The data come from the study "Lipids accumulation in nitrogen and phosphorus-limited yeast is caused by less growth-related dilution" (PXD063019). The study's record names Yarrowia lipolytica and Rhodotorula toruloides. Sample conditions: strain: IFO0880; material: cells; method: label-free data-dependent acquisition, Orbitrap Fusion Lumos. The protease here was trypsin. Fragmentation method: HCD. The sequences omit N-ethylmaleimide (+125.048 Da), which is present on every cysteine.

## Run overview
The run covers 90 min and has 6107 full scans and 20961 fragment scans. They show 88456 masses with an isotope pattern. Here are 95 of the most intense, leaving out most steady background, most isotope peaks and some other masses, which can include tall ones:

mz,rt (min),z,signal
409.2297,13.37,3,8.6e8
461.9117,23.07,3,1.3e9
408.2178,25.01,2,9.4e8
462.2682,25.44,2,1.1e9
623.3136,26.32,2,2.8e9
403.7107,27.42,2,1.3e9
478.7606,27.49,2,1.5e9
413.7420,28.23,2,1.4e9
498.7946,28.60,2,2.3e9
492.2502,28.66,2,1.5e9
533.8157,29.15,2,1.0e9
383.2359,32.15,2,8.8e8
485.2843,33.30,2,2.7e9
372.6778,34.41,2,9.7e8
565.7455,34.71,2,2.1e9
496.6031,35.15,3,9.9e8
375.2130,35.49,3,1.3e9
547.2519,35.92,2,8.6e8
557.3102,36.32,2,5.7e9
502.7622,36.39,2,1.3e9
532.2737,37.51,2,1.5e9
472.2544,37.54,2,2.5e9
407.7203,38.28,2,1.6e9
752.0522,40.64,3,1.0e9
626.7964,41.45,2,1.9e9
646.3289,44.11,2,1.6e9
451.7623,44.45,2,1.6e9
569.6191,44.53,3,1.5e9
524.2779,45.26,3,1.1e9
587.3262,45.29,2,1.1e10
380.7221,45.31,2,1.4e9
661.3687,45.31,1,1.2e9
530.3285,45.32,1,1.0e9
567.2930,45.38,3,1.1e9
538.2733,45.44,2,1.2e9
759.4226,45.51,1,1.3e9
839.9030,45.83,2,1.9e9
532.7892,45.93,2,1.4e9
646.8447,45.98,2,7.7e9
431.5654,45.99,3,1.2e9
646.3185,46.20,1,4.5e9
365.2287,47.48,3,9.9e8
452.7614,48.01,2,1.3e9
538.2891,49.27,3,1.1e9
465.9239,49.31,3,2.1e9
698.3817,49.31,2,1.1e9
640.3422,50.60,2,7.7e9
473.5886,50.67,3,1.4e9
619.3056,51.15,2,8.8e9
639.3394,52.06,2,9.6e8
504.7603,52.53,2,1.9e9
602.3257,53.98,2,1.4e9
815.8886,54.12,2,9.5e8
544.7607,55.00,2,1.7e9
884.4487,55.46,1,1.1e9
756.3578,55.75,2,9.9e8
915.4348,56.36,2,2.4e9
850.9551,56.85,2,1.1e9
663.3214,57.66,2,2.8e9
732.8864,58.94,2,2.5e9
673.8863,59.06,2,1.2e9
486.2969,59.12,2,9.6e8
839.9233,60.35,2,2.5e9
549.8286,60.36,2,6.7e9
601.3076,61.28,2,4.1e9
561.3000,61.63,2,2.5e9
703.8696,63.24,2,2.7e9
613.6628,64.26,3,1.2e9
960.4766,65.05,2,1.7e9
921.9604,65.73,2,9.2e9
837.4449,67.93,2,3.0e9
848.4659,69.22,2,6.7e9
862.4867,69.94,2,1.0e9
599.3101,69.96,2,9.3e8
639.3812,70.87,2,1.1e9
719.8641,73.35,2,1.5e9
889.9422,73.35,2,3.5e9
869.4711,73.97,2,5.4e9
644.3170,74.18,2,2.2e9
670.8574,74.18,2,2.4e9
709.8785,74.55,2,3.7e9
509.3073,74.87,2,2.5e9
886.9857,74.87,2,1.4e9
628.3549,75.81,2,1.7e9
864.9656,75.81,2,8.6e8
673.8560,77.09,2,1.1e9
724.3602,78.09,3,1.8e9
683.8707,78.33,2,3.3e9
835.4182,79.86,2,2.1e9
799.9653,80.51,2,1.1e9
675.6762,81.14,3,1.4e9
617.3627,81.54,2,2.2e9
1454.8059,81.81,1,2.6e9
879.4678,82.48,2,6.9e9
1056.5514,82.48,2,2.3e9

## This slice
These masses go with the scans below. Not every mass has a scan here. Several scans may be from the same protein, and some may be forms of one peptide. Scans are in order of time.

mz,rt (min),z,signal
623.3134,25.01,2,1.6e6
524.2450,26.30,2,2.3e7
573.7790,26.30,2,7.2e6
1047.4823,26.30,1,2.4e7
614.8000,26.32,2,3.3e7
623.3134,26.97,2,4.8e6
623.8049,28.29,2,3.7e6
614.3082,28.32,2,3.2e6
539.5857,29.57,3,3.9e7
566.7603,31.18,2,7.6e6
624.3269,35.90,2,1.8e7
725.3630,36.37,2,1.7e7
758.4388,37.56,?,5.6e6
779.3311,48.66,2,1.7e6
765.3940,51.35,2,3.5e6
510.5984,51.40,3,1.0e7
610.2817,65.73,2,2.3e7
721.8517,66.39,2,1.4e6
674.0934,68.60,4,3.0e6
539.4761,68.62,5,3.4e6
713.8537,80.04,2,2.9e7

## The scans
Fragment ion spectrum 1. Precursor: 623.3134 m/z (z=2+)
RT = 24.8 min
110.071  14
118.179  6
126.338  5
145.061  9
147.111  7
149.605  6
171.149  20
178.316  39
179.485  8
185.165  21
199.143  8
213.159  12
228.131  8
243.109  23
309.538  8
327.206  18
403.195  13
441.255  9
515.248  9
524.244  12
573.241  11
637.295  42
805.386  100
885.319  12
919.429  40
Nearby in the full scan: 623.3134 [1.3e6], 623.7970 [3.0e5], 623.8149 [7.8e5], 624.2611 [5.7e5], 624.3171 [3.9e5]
Peaks accounted for: 637.295 is y5, 805.386 is y7 +PA, 403.195 is y7^2, 919.429 is y8 +N, 524.244 is y9^2 +Q, 199.143 is b2 +VV, 327.206 is b3 +Q, 515.248 is y9-18^2, 171.149 is a2, 243.109 is int(QN)
Ranking:
#1 VVQNPAPYSDR | 0.90

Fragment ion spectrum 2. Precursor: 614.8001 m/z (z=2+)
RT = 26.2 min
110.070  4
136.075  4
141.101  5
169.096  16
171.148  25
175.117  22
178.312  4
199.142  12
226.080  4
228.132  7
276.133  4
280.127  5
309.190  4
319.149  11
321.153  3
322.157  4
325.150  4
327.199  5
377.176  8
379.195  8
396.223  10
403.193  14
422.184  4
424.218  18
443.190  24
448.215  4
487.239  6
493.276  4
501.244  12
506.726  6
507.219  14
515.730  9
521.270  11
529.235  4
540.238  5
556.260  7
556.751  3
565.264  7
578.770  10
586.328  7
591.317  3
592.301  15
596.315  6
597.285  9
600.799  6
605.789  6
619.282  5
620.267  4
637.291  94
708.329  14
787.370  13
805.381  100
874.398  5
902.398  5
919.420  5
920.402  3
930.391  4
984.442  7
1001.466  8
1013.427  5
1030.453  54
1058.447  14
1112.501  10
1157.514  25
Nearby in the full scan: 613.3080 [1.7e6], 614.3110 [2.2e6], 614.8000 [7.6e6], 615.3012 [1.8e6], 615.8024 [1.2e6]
Relative to scan 1, the neutral mass is about 17.03 Da lighter. Shared peaks include that scan's b2, b3, y5, y7 and y7^2. Shifted by that mass, divided by the ion's charge: that scan's y8 to 902.398, y9^2 to 515.730.
Peaks accounted for: 175.117 is y1 +R, 377.176 is y3 +SD, 540.238 is y4 +Y, 637.291 is y5 +P, 319.149 is y5^2, 708.329 is y6 +A, 805.381 is y7 +P, 403.193 is y7^2, 902.398 is y8 +N(-17.03), 1030.453 is y9 +Q, 515.730 is y9^2, 565.264 is y10^2 +V, 199.142 is b2 +VV, 327.199 is b3 +Q, 424.218 is b4 +N(-17.03), 521.270 is b5 +P, 592.301 is b6 +A, 619.282 is y5-18, 620.267 is y5-17, 787.370 is y7-18, 443.190 is y8-17^2, 1013.427 is y9-17, 506.726 is y9-18^2, 507.219 is y9-17^2, 1112.501 is y10-17, 556.260 is y10-18^2, 556.751 is y10-17^2, 309.190 is b3-18, 171.148 is a2, 396.223 is a4, 493.276 is a5, 605.789 is precursor-18^2, 141.101 is int(PA-28), 169.096 is int(PA), 226.080 is int(QN(-17.03)), 228.132 is int(VQ), 325.150 is int(VQN(-17.03)), 136.075 is imm. Y
Ranking:
#1 VVQN(-17.03)PAPYSDR | 0.60
#2 VVQ(-17.03)NPAPYSDR | 0.15
Too few site-determining ions to place the modification firmly.

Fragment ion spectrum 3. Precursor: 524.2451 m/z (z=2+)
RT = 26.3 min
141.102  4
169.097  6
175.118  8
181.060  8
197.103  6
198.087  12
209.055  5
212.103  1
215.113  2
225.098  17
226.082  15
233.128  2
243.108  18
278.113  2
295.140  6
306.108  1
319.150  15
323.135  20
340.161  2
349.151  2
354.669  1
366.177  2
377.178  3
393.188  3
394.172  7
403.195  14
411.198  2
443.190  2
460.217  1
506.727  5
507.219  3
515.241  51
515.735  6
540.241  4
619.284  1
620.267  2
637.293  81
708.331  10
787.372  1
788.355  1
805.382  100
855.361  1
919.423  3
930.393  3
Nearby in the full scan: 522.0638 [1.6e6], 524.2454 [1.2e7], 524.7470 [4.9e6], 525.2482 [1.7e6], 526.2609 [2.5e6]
Compared with scan 1, the neutral mass is about 198.14 Da lighter. Recurring here: that scan's y5, y7, y7^2 and y8.
Peaks accounted for: 175.118 is y1 +R, 377.178 is y3 +SD, 540.241 is y4 +Y, 637.293 is y5 +P, 319.150 is y5^2, 708.331 is y6 +A, 354.669 is y6^2, 805.382 is y7 +P, 403.195 is y7^2, 919.423 is y8 +N, 460.217 is y8^2, 243.108 is b2 +QN, 340.161 is b3 +P, 411.198 is b4 +A, 619.284 is y5-18, 620.267 is y5-17, 787.372 is y7-18, 788.355 is y7-17, 225.098 is b2-18, 226.082 is b2-17, 323.135 is b3-17, 393.188 is b4-18, 394.172 is b4-17, 855.361 is b8-18, 215.113 is a2, 515.241 is precursor-18^2, 515.735 is precursor-17^2, 141.102 is int(PA-28), 169.097 is int(PA), 212.103 is int(NP)
Ranking:
#1 QNPAPYSDR | 0.99

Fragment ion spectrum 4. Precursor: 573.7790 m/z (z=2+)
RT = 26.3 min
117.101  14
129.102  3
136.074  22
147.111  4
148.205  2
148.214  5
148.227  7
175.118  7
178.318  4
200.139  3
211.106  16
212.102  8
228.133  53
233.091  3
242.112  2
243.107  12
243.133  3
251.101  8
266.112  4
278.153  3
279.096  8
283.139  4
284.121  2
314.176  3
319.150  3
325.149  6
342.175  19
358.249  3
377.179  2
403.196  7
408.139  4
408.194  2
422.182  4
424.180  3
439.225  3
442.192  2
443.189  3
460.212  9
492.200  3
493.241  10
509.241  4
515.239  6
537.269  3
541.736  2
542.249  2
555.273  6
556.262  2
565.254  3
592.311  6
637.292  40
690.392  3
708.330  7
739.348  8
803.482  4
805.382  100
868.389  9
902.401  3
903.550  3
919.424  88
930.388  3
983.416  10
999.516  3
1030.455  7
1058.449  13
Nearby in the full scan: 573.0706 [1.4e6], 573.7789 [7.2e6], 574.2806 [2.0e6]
Relative to scan 3, the neutral mass is about 99.07 Da heavier. The two peak together, so the shorter may have broken off the longer in the ion source. Recurring here: scan 3's y3, y5, y5^2, y6, y7, y7^2, y8 and y8^2. Shifted by that mass: that scan's b2 to 342.175 (b3 here), b3 to 439.225 (b4 here).
Peaks accounted for: 175.118 is y1 +R, 377.179 is y3 +SD, 637.292 is y5 +PY, 319.150 is y5^2, 708.330 is y6 +A, 805.382 is y7 +P, 403.196 is y7^2, 919.424 is y8 +N, 460.212 is y8^2, 228.133 is b2 +VQ, 342.175 is b3 +N, 439.225 is b4 +P, 902.401 is y8-17, 1030.455 is y9-17, 515.239 is y9-18^2, 211.106 is b2-17, 325.149 is b3-17, 493.241 is b5-17, 200.139 is a2, 314.176 is a3, 212.102 is int(NP), 233.091 is int(YS-18), 243.107 is int(QN), 251.101 is int(YS), 283.139 is int(NPA), 136.074 is imm. Y
Ranking:
#1 VQNPAPYSDR | 0.99

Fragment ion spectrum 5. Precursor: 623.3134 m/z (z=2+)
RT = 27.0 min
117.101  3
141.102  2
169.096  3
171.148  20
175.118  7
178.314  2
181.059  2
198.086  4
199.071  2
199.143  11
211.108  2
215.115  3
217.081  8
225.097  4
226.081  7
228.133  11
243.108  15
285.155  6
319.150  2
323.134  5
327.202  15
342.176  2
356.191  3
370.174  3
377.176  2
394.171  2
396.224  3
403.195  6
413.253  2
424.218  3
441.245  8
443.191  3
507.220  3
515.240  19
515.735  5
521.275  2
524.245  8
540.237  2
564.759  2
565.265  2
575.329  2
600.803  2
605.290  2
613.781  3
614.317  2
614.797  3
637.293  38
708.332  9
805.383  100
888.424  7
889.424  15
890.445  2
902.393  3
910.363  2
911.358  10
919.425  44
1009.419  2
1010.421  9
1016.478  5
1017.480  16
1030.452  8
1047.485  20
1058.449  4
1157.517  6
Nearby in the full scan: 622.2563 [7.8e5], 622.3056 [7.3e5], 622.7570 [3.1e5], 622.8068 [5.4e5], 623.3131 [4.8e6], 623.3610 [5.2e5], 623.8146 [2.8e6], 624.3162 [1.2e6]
The same precursor as scan 1, but 2 min later. Shared peaks include scan 1's b2, b3, y5, y7, y7^2, y8 and y9^2.
Peaks accounted for: 175.118 is y1 +R, 377.176 is y3 +SD, 540.237 is y4 +Y, 637.293 is y5 +P, 319.150 is y5^2, 708.332 is y6 +A, 805.383 is y7 +P, 403.195 is y7^2, 919.425 is y8 +N, 1047.485 is y9 +Q, 524.245 is y9^2, 199.143 is b2 +VV, 327.202 is b3 +Q, 441.245 is b4 +N, 902.393 is y8-17, 1030.452 is y9-17, 515.240 is y9-18^2, 515.735 is y9-17^2, 565.265 is y10-17^2, 424.218 is b4-17, 521.275 is b5-17, 171.148 is a2, 413.253 is a4, 614.797 is precursor-17^2, 141.102 is int(PA-28), 169.096 is int(PA), 215.115 is int(QN-28), 228.133 is int(VQ), 243.108 is int(QN), 342.176 is int(VQN)
Ranking:
#1 VVQNPAPYSDR | 0.99

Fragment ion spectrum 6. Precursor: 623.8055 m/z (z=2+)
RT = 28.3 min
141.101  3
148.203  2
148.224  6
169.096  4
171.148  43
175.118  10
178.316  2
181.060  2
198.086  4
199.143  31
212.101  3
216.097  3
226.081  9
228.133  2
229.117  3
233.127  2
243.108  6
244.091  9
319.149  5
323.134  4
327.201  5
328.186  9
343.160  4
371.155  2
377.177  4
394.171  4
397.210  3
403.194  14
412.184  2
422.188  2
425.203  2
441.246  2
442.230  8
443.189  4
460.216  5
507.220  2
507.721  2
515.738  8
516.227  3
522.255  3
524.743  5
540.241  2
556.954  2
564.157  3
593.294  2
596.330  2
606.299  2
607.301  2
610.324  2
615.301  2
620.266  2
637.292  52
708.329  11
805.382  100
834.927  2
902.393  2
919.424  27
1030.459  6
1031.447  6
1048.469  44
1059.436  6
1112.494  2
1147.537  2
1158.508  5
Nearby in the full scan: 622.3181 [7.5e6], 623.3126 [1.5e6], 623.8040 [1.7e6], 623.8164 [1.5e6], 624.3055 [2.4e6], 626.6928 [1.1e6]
Relative to scan 1, the neutral mass is about 0.98 Da heavier. Recurring here: scan 1's b2, y5, y7, y7^2 and y8. Moved by the same mass, divided by the ion's charge: scan 1's b3 to 328.186, y9^2 to 524.743.
Peaks accounted for: 175.118 is y1 +R, 377.177 is y3 +SD, 540.241 is y4 +Y, 637.292 is y5 +P, 319.149 is y5^2, 708.329 is y6 +A, 805.382 is y7 +P, 403.194 is y7^2, 919.424 is y8 +N, 460.216 is y8^2, 1048.469 is y9 +Q(+0.98), 524.743 is y9^2, 1147.537 is y10 +V, 199.143 is b2 +VV, 328.186 is b3 +Q(+0.98), 442.230 is b4 +N, 610.324 is b6 +PA, 620.266 is y5-17, 902.393 is y8-17, 1030.459 is y9-18, 1031.447 is y9-17, 515.738 is y9-18^2, 516.227 is y9-17^2, 425.203 is b4-17, 522.255 is b5-17, 593.294 is b6-17, 171.148 is a2, 141.101 is int(PA-28), 169.096 is int(PA), 212.101 is int(NP), 216.097 is int(Q(+0.98)N-28), 229.117 is int(VQ(+0.98)), 244.091 is int(Q(+0.98)N), 343.160 is int(VQ(+0.98)N), 412.184 is int(Q(+0.98)NPA)
Ranking:
#1 VVQ(+0.98)NPAPYSDR | 0.99

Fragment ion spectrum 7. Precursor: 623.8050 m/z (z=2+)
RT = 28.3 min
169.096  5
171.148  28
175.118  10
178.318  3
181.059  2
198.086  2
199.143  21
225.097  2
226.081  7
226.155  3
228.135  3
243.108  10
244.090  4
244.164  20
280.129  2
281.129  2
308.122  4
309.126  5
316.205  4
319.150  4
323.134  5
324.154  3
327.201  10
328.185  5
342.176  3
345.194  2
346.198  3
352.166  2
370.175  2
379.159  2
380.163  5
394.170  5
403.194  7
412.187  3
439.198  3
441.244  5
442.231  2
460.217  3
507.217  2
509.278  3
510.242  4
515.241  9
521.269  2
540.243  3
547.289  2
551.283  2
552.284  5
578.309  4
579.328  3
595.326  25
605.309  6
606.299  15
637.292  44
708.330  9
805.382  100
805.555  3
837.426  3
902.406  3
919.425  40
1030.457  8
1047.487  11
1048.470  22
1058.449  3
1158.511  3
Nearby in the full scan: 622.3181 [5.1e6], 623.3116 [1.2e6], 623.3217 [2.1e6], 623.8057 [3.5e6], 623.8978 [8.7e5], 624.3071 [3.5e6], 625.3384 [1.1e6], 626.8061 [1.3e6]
The same precursor as scan 6 and at about the same time. Recurring here: that scan's y5, y5^2, y6, y7, y7^2, y8, y8^2 and y9.
Peaks accounted for: 175.118 is y1 +R, 540.243 is y4 +YSD, 637.292 is y5 +P, 319.150 is y5^2, 708.330 is y6 +A, 805.382 is y7 +P, 403.194 is y7^2, 919.425 is y8 +N, 460.217 is y8^2, 1048.470 is y9 +Q(+0.98), 199.143 is b2 +VV, 328.185 is b3 +Q(+0.98), 442.231 is b4 +N, 902.406 is y8-17, 1030.457 is y9-18, 521.269 is b5-18, 171.148 is a2, 169.096 is int(PA), 244.090 is int(Q(+0.98)N)
Ranking:
#1 VVQ(+0.98)NPAPYSDR | 0.99

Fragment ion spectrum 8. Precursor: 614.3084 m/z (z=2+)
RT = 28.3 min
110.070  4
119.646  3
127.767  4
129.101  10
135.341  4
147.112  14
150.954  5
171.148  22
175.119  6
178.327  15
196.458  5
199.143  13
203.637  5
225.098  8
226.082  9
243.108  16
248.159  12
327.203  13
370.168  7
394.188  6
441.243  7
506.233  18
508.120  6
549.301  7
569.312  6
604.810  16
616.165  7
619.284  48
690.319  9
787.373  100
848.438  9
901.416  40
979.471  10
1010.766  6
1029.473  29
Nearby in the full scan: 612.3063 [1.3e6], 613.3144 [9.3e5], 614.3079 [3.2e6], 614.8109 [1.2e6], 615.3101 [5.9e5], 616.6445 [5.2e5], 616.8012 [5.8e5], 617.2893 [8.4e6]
Peaks accounted for: 175.119 is y1 +R, 619.284 is y5, 690.319 is y6 +A, 787.373 is y7 +P, 394.188 is y7^2, 901.416 is y8 +N, 1029.473 is y9 +Q, 199.143 is b2 +VV, 327.203 is b3 +Q, 441.243 is b4 +N, 506.233 is y9-18^2, 171.148 is a2, 243.108 is int(QN)
Ranking:
#1 VVQNPAPYSD(-18.01)R | 0.50
#2 VVQNPAPYS(-18.01)DR | 0.40
Too few site-determining ions to place the modification firmly.

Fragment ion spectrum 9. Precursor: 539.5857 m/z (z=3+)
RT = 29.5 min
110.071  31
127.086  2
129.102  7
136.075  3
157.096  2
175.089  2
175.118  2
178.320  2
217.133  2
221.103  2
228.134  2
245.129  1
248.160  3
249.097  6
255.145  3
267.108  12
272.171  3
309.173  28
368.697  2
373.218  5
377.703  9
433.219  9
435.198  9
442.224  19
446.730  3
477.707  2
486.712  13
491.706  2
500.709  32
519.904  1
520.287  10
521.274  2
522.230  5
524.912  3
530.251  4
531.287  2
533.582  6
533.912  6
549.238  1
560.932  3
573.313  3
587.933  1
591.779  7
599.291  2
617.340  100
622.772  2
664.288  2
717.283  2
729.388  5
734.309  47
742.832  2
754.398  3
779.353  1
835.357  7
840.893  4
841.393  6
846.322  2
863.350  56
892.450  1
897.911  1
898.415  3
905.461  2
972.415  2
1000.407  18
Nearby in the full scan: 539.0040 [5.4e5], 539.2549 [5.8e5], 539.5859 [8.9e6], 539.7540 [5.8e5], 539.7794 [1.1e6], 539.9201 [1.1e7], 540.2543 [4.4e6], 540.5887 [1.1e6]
Peaks accounted for: 175.118 is y1 +R, 272.171 is y2 +P, 373.218 is y3 +T, 520.287 is y4 +F, 617.340 is y5 +P, 309.173 is y5^2, 754.398 is y6 +H, 377.703 is y6^2, 442.224 is y7^2 +E, 591.779 is y10^2 +SPD, 435.198 is b3 +RYD, 522.230 is b4 +S, 734.309 is b6 +PD, 863.350 is b7 +E, 1000.407 is b8 +H, 500.709 is b8^2, 549.238 is b9^2 +P, 622.772 is b10^2 +F, 255.145 is y2-17, 368.697 is y6-18^2, 433.219 is y7-18^2, 717.283 is b6-17, 846.322 is b7-17, 491.706 is b8-18^2, 664.288 is b11-18^2, 835.357 is a7, 972.415 is a8, 533.582 is precursor-18^3, 533.912 is precursor-17^3, 217.133 is int(PF-28), 245.129 is int(PF), 249.097 is int(EH-18), 267.108 is int(EH), 110.071 is imm. H, 136.075 is imm. Y
Ranking:
#1 RYDSPDEHPFTPR | 0.99

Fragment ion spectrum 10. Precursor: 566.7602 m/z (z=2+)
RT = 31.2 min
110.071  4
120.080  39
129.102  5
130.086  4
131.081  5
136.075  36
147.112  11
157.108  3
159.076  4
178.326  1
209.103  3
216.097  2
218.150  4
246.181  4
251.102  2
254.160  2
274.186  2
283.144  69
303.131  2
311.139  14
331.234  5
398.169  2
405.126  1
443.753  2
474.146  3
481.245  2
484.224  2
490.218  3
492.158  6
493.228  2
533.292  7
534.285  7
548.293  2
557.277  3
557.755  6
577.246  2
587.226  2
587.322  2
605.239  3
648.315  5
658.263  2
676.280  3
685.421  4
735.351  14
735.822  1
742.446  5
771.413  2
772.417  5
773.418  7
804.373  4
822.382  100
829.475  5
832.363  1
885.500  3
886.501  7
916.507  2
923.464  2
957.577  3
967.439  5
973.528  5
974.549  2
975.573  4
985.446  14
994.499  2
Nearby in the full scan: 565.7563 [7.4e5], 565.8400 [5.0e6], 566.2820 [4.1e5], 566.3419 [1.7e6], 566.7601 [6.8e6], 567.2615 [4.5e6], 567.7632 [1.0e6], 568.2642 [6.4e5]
Peaks accounted for: 147.112 is y1 +K, 218.150 is y2 +A, 331.234 is y3 +I, 533.292 is y5 +SD, 648.315 is y6 +D, 735.351 is y7 +S, 822.382 is y8 +S, 985.446 is y9 +Y, 493.228 is y9^2, 311.139 is b2 +FY, 398.169 is b3 +S, 129.102 is y1-18, 130.086 is y1-17, 804.373 is y8-18, 967.439 is y9-18, 484.224 is y9-18^2, 283.144 is a2, 557.755 is precursor-18^2, 251.102 is int(YS), 405.126 is int(SDSD), 120.080 is imm. F, 136.075 is imm. Y
Ranking:
#1 FYSSDSDIAK | 0.99

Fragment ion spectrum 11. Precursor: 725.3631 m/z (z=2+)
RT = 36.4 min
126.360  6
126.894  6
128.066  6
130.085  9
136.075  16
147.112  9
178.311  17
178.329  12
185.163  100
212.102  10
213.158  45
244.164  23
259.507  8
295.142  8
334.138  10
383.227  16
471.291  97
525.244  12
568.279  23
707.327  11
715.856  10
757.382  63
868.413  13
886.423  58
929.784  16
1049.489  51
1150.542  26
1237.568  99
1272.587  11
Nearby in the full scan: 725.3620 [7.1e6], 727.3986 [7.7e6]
Peaks accounted for: 147.112 is y1 +K, 471.291 is y4 +PNI, 757.382 is y7 +GND, 886.423 is y8 +E, 1049.489 is y9 +Y, 525.244 is y9^2, 1150.542 is y10 +T, 1237.568 is y11 +S, 213.158 is b2 +LV, 130.085 is y1-17, 868.413 is y8-18, 383.227 is b4-18, 185.163 is a2, 212.102 is int(PN), 136.075 is imm. Y
Ranking:
#1 LVSTYEGNDPNIK | 0.99

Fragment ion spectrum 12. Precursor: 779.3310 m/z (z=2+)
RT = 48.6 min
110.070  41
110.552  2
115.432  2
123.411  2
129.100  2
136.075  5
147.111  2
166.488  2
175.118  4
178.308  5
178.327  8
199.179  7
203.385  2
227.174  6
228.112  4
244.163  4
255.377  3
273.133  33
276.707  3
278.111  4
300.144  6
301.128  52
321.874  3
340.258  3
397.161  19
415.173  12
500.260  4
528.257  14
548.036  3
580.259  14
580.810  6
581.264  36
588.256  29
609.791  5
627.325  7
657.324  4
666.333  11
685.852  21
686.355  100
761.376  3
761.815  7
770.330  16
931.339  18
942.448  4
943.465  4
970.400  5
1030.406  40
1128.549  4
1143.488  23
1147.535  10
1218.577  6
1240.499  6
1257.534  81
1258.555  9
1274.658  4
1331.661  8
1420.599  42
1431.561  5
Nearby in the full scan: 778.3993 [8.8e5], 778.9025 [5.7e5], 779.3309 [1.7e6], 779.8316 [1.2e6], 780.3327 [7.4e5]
Peaks accounted for: 175.118 is y1 +R, 588.256 is y4 +GCQ, 931.339 is y6 +CD, 1030.406 is y7 +V, 1143.488 is y8 +I, 1257.534 is y9 +N, 1420.599 is y10 +Y, 301.128 is b2 +HY, 415.173 is b3 +N, 528.257 is b4 +I, 627.325 is b5 +V, 970.400 is b7 +CD, 1240.499 is y9-17, 397.161 is b3-18, 273.133 is a2, 500.260 is a4, 770.330 is precursor-18^2, 278.111 is int(YN), 110.070 is imm. H, 136.075 is imm. Y
Ranking:
#1 HYNIVCDGCQR | 0.99

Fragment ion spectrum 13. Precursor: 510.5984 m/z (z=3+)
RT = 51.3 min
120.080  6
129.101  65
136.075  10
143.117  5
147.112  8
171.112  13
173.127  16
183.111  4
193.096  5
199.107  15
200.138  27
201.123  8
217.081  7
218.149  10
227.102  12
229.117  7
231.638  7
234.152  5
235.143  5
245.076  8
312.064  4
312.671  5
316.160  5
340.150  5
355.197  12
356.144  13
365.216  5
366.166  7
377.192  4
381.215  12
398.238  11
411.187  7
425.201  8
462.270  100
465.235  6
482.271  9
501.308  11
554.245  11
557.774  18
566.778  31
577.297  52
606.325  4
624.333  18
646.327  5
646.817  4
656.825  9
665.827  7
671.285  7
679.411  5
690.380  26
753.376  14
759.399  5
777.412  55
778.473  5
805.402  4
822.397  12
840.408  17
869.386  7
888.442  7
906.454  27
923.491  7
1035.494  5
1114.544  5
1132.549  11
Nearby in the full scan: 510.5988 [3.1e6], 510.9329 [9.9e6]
Peaks accounted for: 147.112 is y1 +K, 218.149 is y2 +A, 365.216 is y3 +F, 183.111 is y3^2, 462.270 is y4 +P, 231.638 is y4^2, 577.297 is y5 +D, 690.380 is y6 +L, 777.412 is y7 +S, 906.454 is y8 +E, 1035.494 is y9 +E, 1132.549 is y10 +P, 566.778 is y10^2, 665.827 is y12^2 +PT, 200.138 is b2 +AK, 398.238 is b4 +PT, 624.333 is b6 +PE, 312.671 is b6^2, 753.376 is b7 +E, 377.192 is b7^2, 840.408 is b8 +S, 656.825 is b12^2, 129.101 is y1-18, 201.123 is y2-17, 759.399 is y7-18, 888.442 is y8-18, 1114.544 is y10-18, 557.774 is y10-18^2, 381.215 is b4-17, 606.325 is b6-18, 822.397 is b8-18, 171.112 is int(PT-28), 199.107 is int(PT), 217.081 is int(ES), 227.102 is int(PE), 229.117 is int(LD), 356.144 is int(PEE), 425.201 is int(PTPE), 554.245 is int(PTPEE), 671.285 is int(PEESLD), 120.080 is imm. F
Ranking:
#1 AKPTPEESLDPFAK | 0.99

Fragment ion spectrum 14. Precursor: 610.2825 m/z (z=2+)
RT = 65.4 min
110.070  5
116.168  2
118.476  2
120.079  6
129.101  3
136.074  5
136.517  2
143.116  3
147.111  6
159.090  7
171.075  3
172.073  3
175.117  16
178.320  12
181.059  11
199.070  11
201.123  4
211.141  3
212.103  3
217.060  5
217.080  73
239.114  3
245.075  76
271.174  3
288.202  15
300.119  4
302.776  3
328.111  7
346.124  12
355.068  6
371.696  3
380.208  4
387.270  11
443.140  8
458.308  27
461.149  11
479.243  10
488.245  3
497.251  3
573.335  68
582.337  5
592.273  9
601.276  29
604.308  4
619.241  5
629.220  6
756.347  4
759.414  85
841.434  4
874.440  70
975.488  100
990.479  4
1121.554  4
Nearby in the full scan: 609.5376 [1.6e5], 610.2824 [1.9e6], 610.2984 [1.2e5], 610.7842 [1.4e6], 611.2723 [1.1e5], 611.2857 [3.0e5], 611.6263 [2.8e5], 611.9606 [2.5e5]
Peaks accounted for: 175.117 is y1 +R, 288.202 is y2 +L, 387.270 is y3 +V, 458.308 is y4 +A, 573.335 is y5 +D, 759.414 is y6 +W, 380.208 is y6^2, 874.440 is y7 +D, 975.488 is y8 +T, 488.245 is y8^2, 245.075 is b2 +DE, 346.124 is b3 +T, 461.149 is b4 +D, 271.174 is y2-17, 371.696 is y6-17^2, 479.243 is y8-18^2, 328.111 is b3-18, 443.140 is b4-18, 629.220 is b5-18, 217.080 is a2, 601.276 is precursor-18^2, 159.090 is imm. W
Ranking:
#1 DETDWDAVLR | 0.99

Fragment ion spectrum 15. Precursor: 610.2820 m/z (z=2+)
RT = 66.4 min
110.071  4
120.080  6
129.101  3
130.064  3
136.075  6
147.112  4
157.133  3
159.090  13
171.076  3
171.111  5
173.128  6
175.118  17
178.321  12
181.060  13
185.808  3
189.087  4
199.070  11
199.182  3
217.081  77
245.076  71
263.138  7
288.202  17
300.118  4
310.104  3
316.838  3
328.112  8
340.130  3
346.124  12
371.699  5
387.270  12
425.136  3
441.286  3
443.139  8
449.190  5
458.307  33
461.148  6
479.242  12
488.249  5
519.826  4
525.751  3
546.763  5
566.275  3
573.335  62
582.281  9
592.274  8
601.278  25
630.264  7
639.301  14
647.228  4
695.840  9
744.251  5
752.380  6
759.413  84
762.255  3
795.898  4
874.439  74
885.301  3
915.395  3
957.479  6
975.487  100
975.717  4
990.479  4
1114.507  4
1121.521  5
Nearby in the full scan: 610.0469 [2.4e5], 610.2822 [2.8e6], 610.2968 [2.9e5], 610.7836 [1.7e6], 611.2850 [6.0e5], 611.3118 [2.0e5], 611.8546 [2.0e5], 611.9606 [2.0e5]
The same precursor as scan 14. Shared peaks include that scan's y2, y3, y4, y5, y6, y7, y8 and y8^2.
Peaks accounted for: 175.118 is y1 +R, 288.202 is y2 +L, 387.270 is y3 +V, 458.307 is y4 +A, 573.335 is y5 +D, 759.413 is y6 +W, 874.439 is y7 +D, 975.487 is y8 +T, 488.249 is y8^2, 245.076 is b2 +DE, 346.124 is b3 +T, 461.148 is b4 +D, 647.228 is b5 +W, 762.255 is b6 +D, 371.699 is y6-17^2, 957.479 is y8-18, 479.242 is y8-18^2, 328.112 is b3-18, 443.139 is b4-18, 744.251 is b6-18, 217.081 is a2, 601.278 is precursor-18^2, 171.111 is int(AV), 159.090 is imm. W
Ranking:
#1 DETDWDAVLR | 0.99

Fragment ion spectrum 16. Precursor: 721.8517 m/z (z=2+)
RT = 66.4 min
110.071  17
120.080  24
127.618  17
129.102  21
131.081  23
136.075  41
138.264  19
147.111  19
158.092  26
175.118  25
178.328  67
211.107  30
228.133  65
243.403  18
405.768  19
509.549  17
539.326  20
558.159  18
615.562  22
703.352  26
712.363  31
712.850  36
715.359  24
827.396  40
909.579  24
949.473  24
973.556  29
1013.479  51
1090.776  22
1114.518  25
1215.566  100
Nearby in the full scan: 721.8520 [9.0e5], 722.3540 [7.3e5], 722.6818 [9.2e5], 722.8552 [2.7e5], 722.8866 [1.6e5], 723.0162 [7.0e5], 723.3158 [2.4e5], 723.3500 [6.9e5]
Peaks accounted for: 147.111 is y1 +K, 827.396 is y7, 1013.479 is y8 +W, 1114.518 is y9 +T, 1215.566 is y10 +T, 228.133 is b2 +VQ, 703.352 is b6, 129.102 is y1-18, 949.473 is y8-64, 211.107 is b2-17, 712.850 is precursor-18^2, 120.080 is imm. F
Ranking:
#1 VQTTWSEM(+15.99)LFGK | 0.99

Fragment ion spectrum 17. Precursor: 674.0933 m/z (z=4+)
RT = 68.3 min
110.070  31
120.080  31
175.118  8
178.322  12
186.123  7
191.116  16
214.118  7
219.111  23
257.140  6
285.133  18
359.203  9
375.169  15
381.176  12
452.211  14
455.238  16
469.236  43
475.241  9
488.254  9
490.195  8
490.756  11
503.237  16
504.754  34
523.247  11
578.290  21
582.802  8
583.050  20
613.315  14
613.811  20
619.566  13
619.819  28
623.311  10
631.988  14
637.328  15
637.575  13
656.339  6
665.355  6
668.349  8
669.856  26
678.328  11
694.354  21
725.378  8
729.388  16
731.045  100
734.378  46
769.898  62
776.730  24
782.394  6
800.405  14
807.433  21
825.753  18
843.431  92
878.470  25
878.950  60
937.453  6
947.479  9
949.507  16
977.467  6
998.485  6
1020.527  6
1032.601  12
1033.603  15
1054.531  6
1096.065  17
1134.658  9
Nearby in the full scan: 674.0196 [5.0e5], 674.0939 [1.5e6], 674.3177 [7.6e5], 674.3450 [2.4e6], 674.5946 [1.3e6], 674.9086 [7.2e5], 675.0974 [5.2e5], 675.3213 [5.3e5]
Peaks accounted for: 175.118 is y1 +R, 359.203 is y3 +SP, 729.388 is y7, 998.485 is y10 +PGD, 613.315 is y12^2 +AR, 669.856 is y13^2 +I, 734.378 is y14^2 +E, 769.898 is y15^2 +A, 843.431 is y16^2 +F, 878.950 is y17^2 +A, 947.479 is y18^2 +H, 631.988 is y18^3, 1096.065 is y21^2 +PSL, 731.045 is y21^3, 776.730 is y22^3 +H, 582.802 is y22^4, 825.753 is y23^3 +F, 619.566 is y23^4, 637.328 is y24^4 +A, 219.111 is b2 +FA, 503.237 is b4 +FH, 800.405 is b7 +PSL, 469.236 is b8^2 +H, 504.754 is b9^2 +A, 578.290 is b10^2 +F, 613.811 is b11^2 +A, 678.328 is b12^2 +E, 725.378 is y14-18^2, 782.394 is b7-18, 191.116 is a2, 475.241 is a4, 257.140 is int(FH-28), 285.133 is int(FH), 110.070 is imm. H, 120.080 is imm. F, 583.050 is y22^4+i, 619.819 is y23^4+i, 637.575 is y24^4+i
Ranking:
#1 FAFHPSLHAFAEIARPGDAAVESPR | 0.99

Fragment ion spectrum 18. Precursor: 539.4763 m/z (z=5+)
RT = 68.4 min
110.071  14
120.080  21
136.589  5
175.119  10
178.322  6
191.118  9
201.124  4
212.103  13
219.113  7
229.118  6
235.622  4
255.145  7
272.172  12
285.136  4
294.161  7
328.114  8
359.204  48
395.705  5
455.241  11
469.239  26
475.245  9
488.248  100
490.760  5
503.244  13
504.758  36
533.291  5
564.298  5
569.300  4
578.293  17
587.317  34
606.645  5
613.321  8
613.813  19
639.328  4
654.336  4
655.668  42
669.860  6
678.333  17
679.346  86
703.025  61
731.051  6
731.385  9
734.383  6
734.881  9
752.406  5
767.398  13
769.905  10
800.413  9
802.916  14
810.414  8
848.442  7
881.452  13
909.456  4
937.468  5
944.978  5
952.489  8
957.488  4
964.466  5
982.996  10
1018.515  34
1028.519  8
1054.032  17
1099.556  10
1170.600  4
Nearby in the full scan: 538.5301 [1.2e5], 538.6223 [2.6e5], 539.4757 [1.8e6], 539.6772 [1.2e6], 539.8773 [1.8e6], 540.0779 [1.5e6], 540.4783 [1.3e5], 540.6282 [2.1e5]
The same neutral mass as scan 17, in a different charge state and at about the same time. The peaks in common include scan 17's b12^2, y1, y3, y12^2, y13^2, y14^2, y15^2 and y21^3.
Peaks accounted for: 175.119 is y1 +R, 272.172 is y2 +P, 136.589 is y2^2, 359.204 is y3 +S, 488.248 is y4 +E, 587.317 is y5 +V, 294.161 is y5^2, 613.321 is y12^2, 669.860 is y13^2 +I, 734.383 is y14^2 +E, 769.905 is y15^2 +A, 731.051 is y21^3, 219.113 is b2 +FA, 503.244 is b4 +FH, 800.413 is b7 +PSL, 937.468 is b8 +H, 469.239 is b8^2, 504.758 is b9^2 +A, 578.293 is b10^2 +F, 613.813 is b11^2 +A, 678.333 is b12^2 +E, 734.881 is b13^2 +I, 848.442 is b15^2 +AR, 982.996 is b18^2 +PGD, 655.668 is b18^3, 1018.515 is b19^2 +A, 679.346 is b19^3, 1054.032 is b20^2 +A, 703.025 is b20^3, 255.145 is y2-17, 235.622 is y4-18^2, 569.300 is y5-18, 191.118 is a2, 475.245 is a4, 201.124 is int(SL), 229.118 is int(VE), 285.136 is int(FH), 110.071 is imm. H, 120.080 is imm. F, 731.385 is y21^3+i
Ranking:
#1 FAFHPSLHAFAEIARPGDAAVESPR | 0.99

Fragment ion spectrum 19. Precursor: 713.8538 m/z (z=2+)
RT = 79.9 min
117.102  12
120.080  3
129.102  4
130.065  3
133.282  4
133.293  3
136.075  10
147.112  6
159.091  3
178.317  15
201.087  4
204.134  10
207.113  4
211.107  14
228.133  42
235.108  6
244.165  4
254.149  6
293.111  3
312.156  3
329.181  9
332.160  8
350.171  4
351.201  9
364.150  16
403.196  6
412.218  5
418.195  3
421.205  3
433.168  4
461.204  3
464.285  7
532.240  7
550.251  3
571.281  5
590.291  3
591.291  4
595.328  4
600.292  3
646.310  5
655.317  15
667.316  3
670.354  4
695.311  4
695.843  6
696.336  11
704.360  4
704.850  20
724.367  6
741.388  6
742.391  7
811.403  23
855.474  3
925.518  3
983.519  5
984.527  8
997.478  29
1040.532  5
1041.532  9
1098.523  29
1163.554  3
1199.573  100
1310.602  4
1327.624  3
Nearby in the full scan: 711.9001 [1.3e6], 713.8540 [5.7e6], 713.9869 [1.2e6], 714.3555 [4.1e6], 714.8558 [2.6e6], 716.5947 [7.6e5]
Relative to scan 16, this peptide measures about 16.00 Da lighter. Shared peaks include scan 16's b2 and y1. Shifted by that mass: that scan's y7 to 811.403, y8 to 997.478, y9 to 1098.523, y10 to 1199.573.
Peaks accounted for: 147.112 is y1 +K, 204.134 is y2 +G, 351.201 is y3 +F, 464.285 is y4 +L, 595.328 is y5 +M, 724.367 is y6 +E, 811.403 is y7 +S, 997.478 is y8 +W, 1098.523 is y9 +T, 1199.573 is y10 +T, 600.292 is y10^2, 1327.624 is y11 +Q, 228.133 is b2 +VQ, 329.181 is b3 +T, 129.102 is y1-18, 591.291 is y10-18^2, 1310.602 is y11-17, 655.317 is y11-18^2, 211.107 is b2-17, 312.156 is b3-17, 412.218 is b4-18, 704.850 is precursor-18^2, 461.204 is int(SEML), 120.080 is imm. F, 159.091 is imm. W
Ranking:
#1 VQTTWSEMLFGK | 0.99

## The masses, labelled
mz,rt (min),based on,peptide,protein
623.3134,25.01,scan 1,VVQNPAPYSDR,"Isocitrate dehydrogenase [NAD] subunit 2, mitochondrial (G1APK3)"
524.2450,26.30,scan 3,QNPAPYSDR,"Isocitrate dehydrogenase [NAD] subunit 2, mitochondrial (G1APK3)"
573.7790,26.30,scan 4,VQNPAPYSDR,"Isocitrate dehydrogenase [NAD] subunit 2, mitochondrial (G1APK3)"
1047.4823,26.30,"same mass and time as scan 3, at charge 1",QNPAPYSDR,"Isocitrate dehydrogenase [NAD] subunit 2, mitochondrial (G1APK3)"
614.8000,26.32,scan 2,VVQN(-17.03)PAPYSDR (uncertain),"Isocitrate dehydrogenase [NAD] subunit 2, mitochondrial (G1APK3), if the peptide is right"
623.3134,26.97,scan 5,VVQNPAPYSDR,"Isocitrate dehydrogenase [NAD] subunit 2, mitochondrial (G1APK3)"
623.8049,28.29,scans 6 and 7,VVQ(+0.98)NPAPYSDR,"Isocitrate dehydrogenase [NAD] subunit 2, mitochondrial (G1APK3)"
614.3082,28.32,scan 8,VVQNPAPYSD(-18.01)R (site uncertain),"Isocitrate dehydrogenase [NAD] subunit 2, mitochondrial (G1APK3)"
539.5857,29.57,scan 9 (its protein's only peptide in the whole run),RYDSPDEHPFTPR,Chorismate mutase (A0A2T0A0R8) (rests on one peptide)
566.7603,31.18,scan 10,FYSSDSDIAK,non-specific serine/threonine protein kinase (A0A2T0AIV1)
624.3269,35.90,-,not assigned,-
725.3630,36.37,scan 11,LVSTYEGNDPNIK,non-specific serine/threonine protein kinase (A0A2T0AIV1)
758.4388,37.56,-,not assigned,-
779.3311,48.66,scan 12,HYNIVCDGCQR,ZZ-type domain-containing protein (A0A0K3CMQ8)
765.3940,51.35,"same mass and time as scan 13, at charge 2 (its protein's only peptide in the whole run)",AKPTPEESLDPFAK,Phosphatidylinositol-glycan biosynthesis class S protein-domain containing protein (A0A0K3CAQ4) (rests on one peptide)
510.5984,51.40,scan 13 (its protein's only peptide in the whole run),AKPTPEESLDPFAK,Phosphatidylinositol-glycan biosynthesis class S protein-domain containing protein (A0A0K3CAQ4) (rests on one peptide)
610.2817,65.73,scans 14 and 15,DETDWDAVLR,Uncharacterized protein (A0A0K3CJU4)
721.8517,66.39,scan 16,VQTTWSEM(+15.99)LFGK,Uncharacterized protein (A0A0K3CJU4)
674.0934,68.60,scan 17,FAFHPSLHAFAEIARPGDAAVESPR,ZZ-type domain-containing protein (A0A0K3CMQ8)
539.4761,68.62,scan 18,FAFHPSLHAFAEIARPGDAAVESPR,ZZ-type domain-containing protein (A0A0K3CMQ8)
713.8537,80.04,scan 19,VQTTWSEMLFGK,Uncharacterized protein (A0A0K3CJU4)

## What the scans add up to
- Scans 1, 3, 4, 5, 6, 7 and 8: 3 peptides of Isocitrate dehydrogenase [NAD] subunit 2, mitochondrial (FGENESH: predicted gene_17.131, G1APK3). These scans cover residues 248-258 of its 371 residues. Scan 2 may belong here too.
- Scans 10 and 11: 2 peptides of non-specific serine/threonine protein kinase (AAT19DRAFT_9009, A0A2T0AIV1). These scans cover residues 211-220 and 1105-1117 of its 1696 residues.
- Scans 12, 17 and 18: 2 peptides of ZZ-type domain-containing protein (FGENESH: predicted gene_8.162, A0A0K3CMQ8). These scans cover residues 303-327 and 410-420 of its 888 residues.
- Scans 14, 15, 16 and 19: 2 peptides of Uncharacterized protein (FGENESH: predicted gene_9.415, A0A0K3CJU4). These scans cover residues 132-143 and 153-162 of its 218 residues.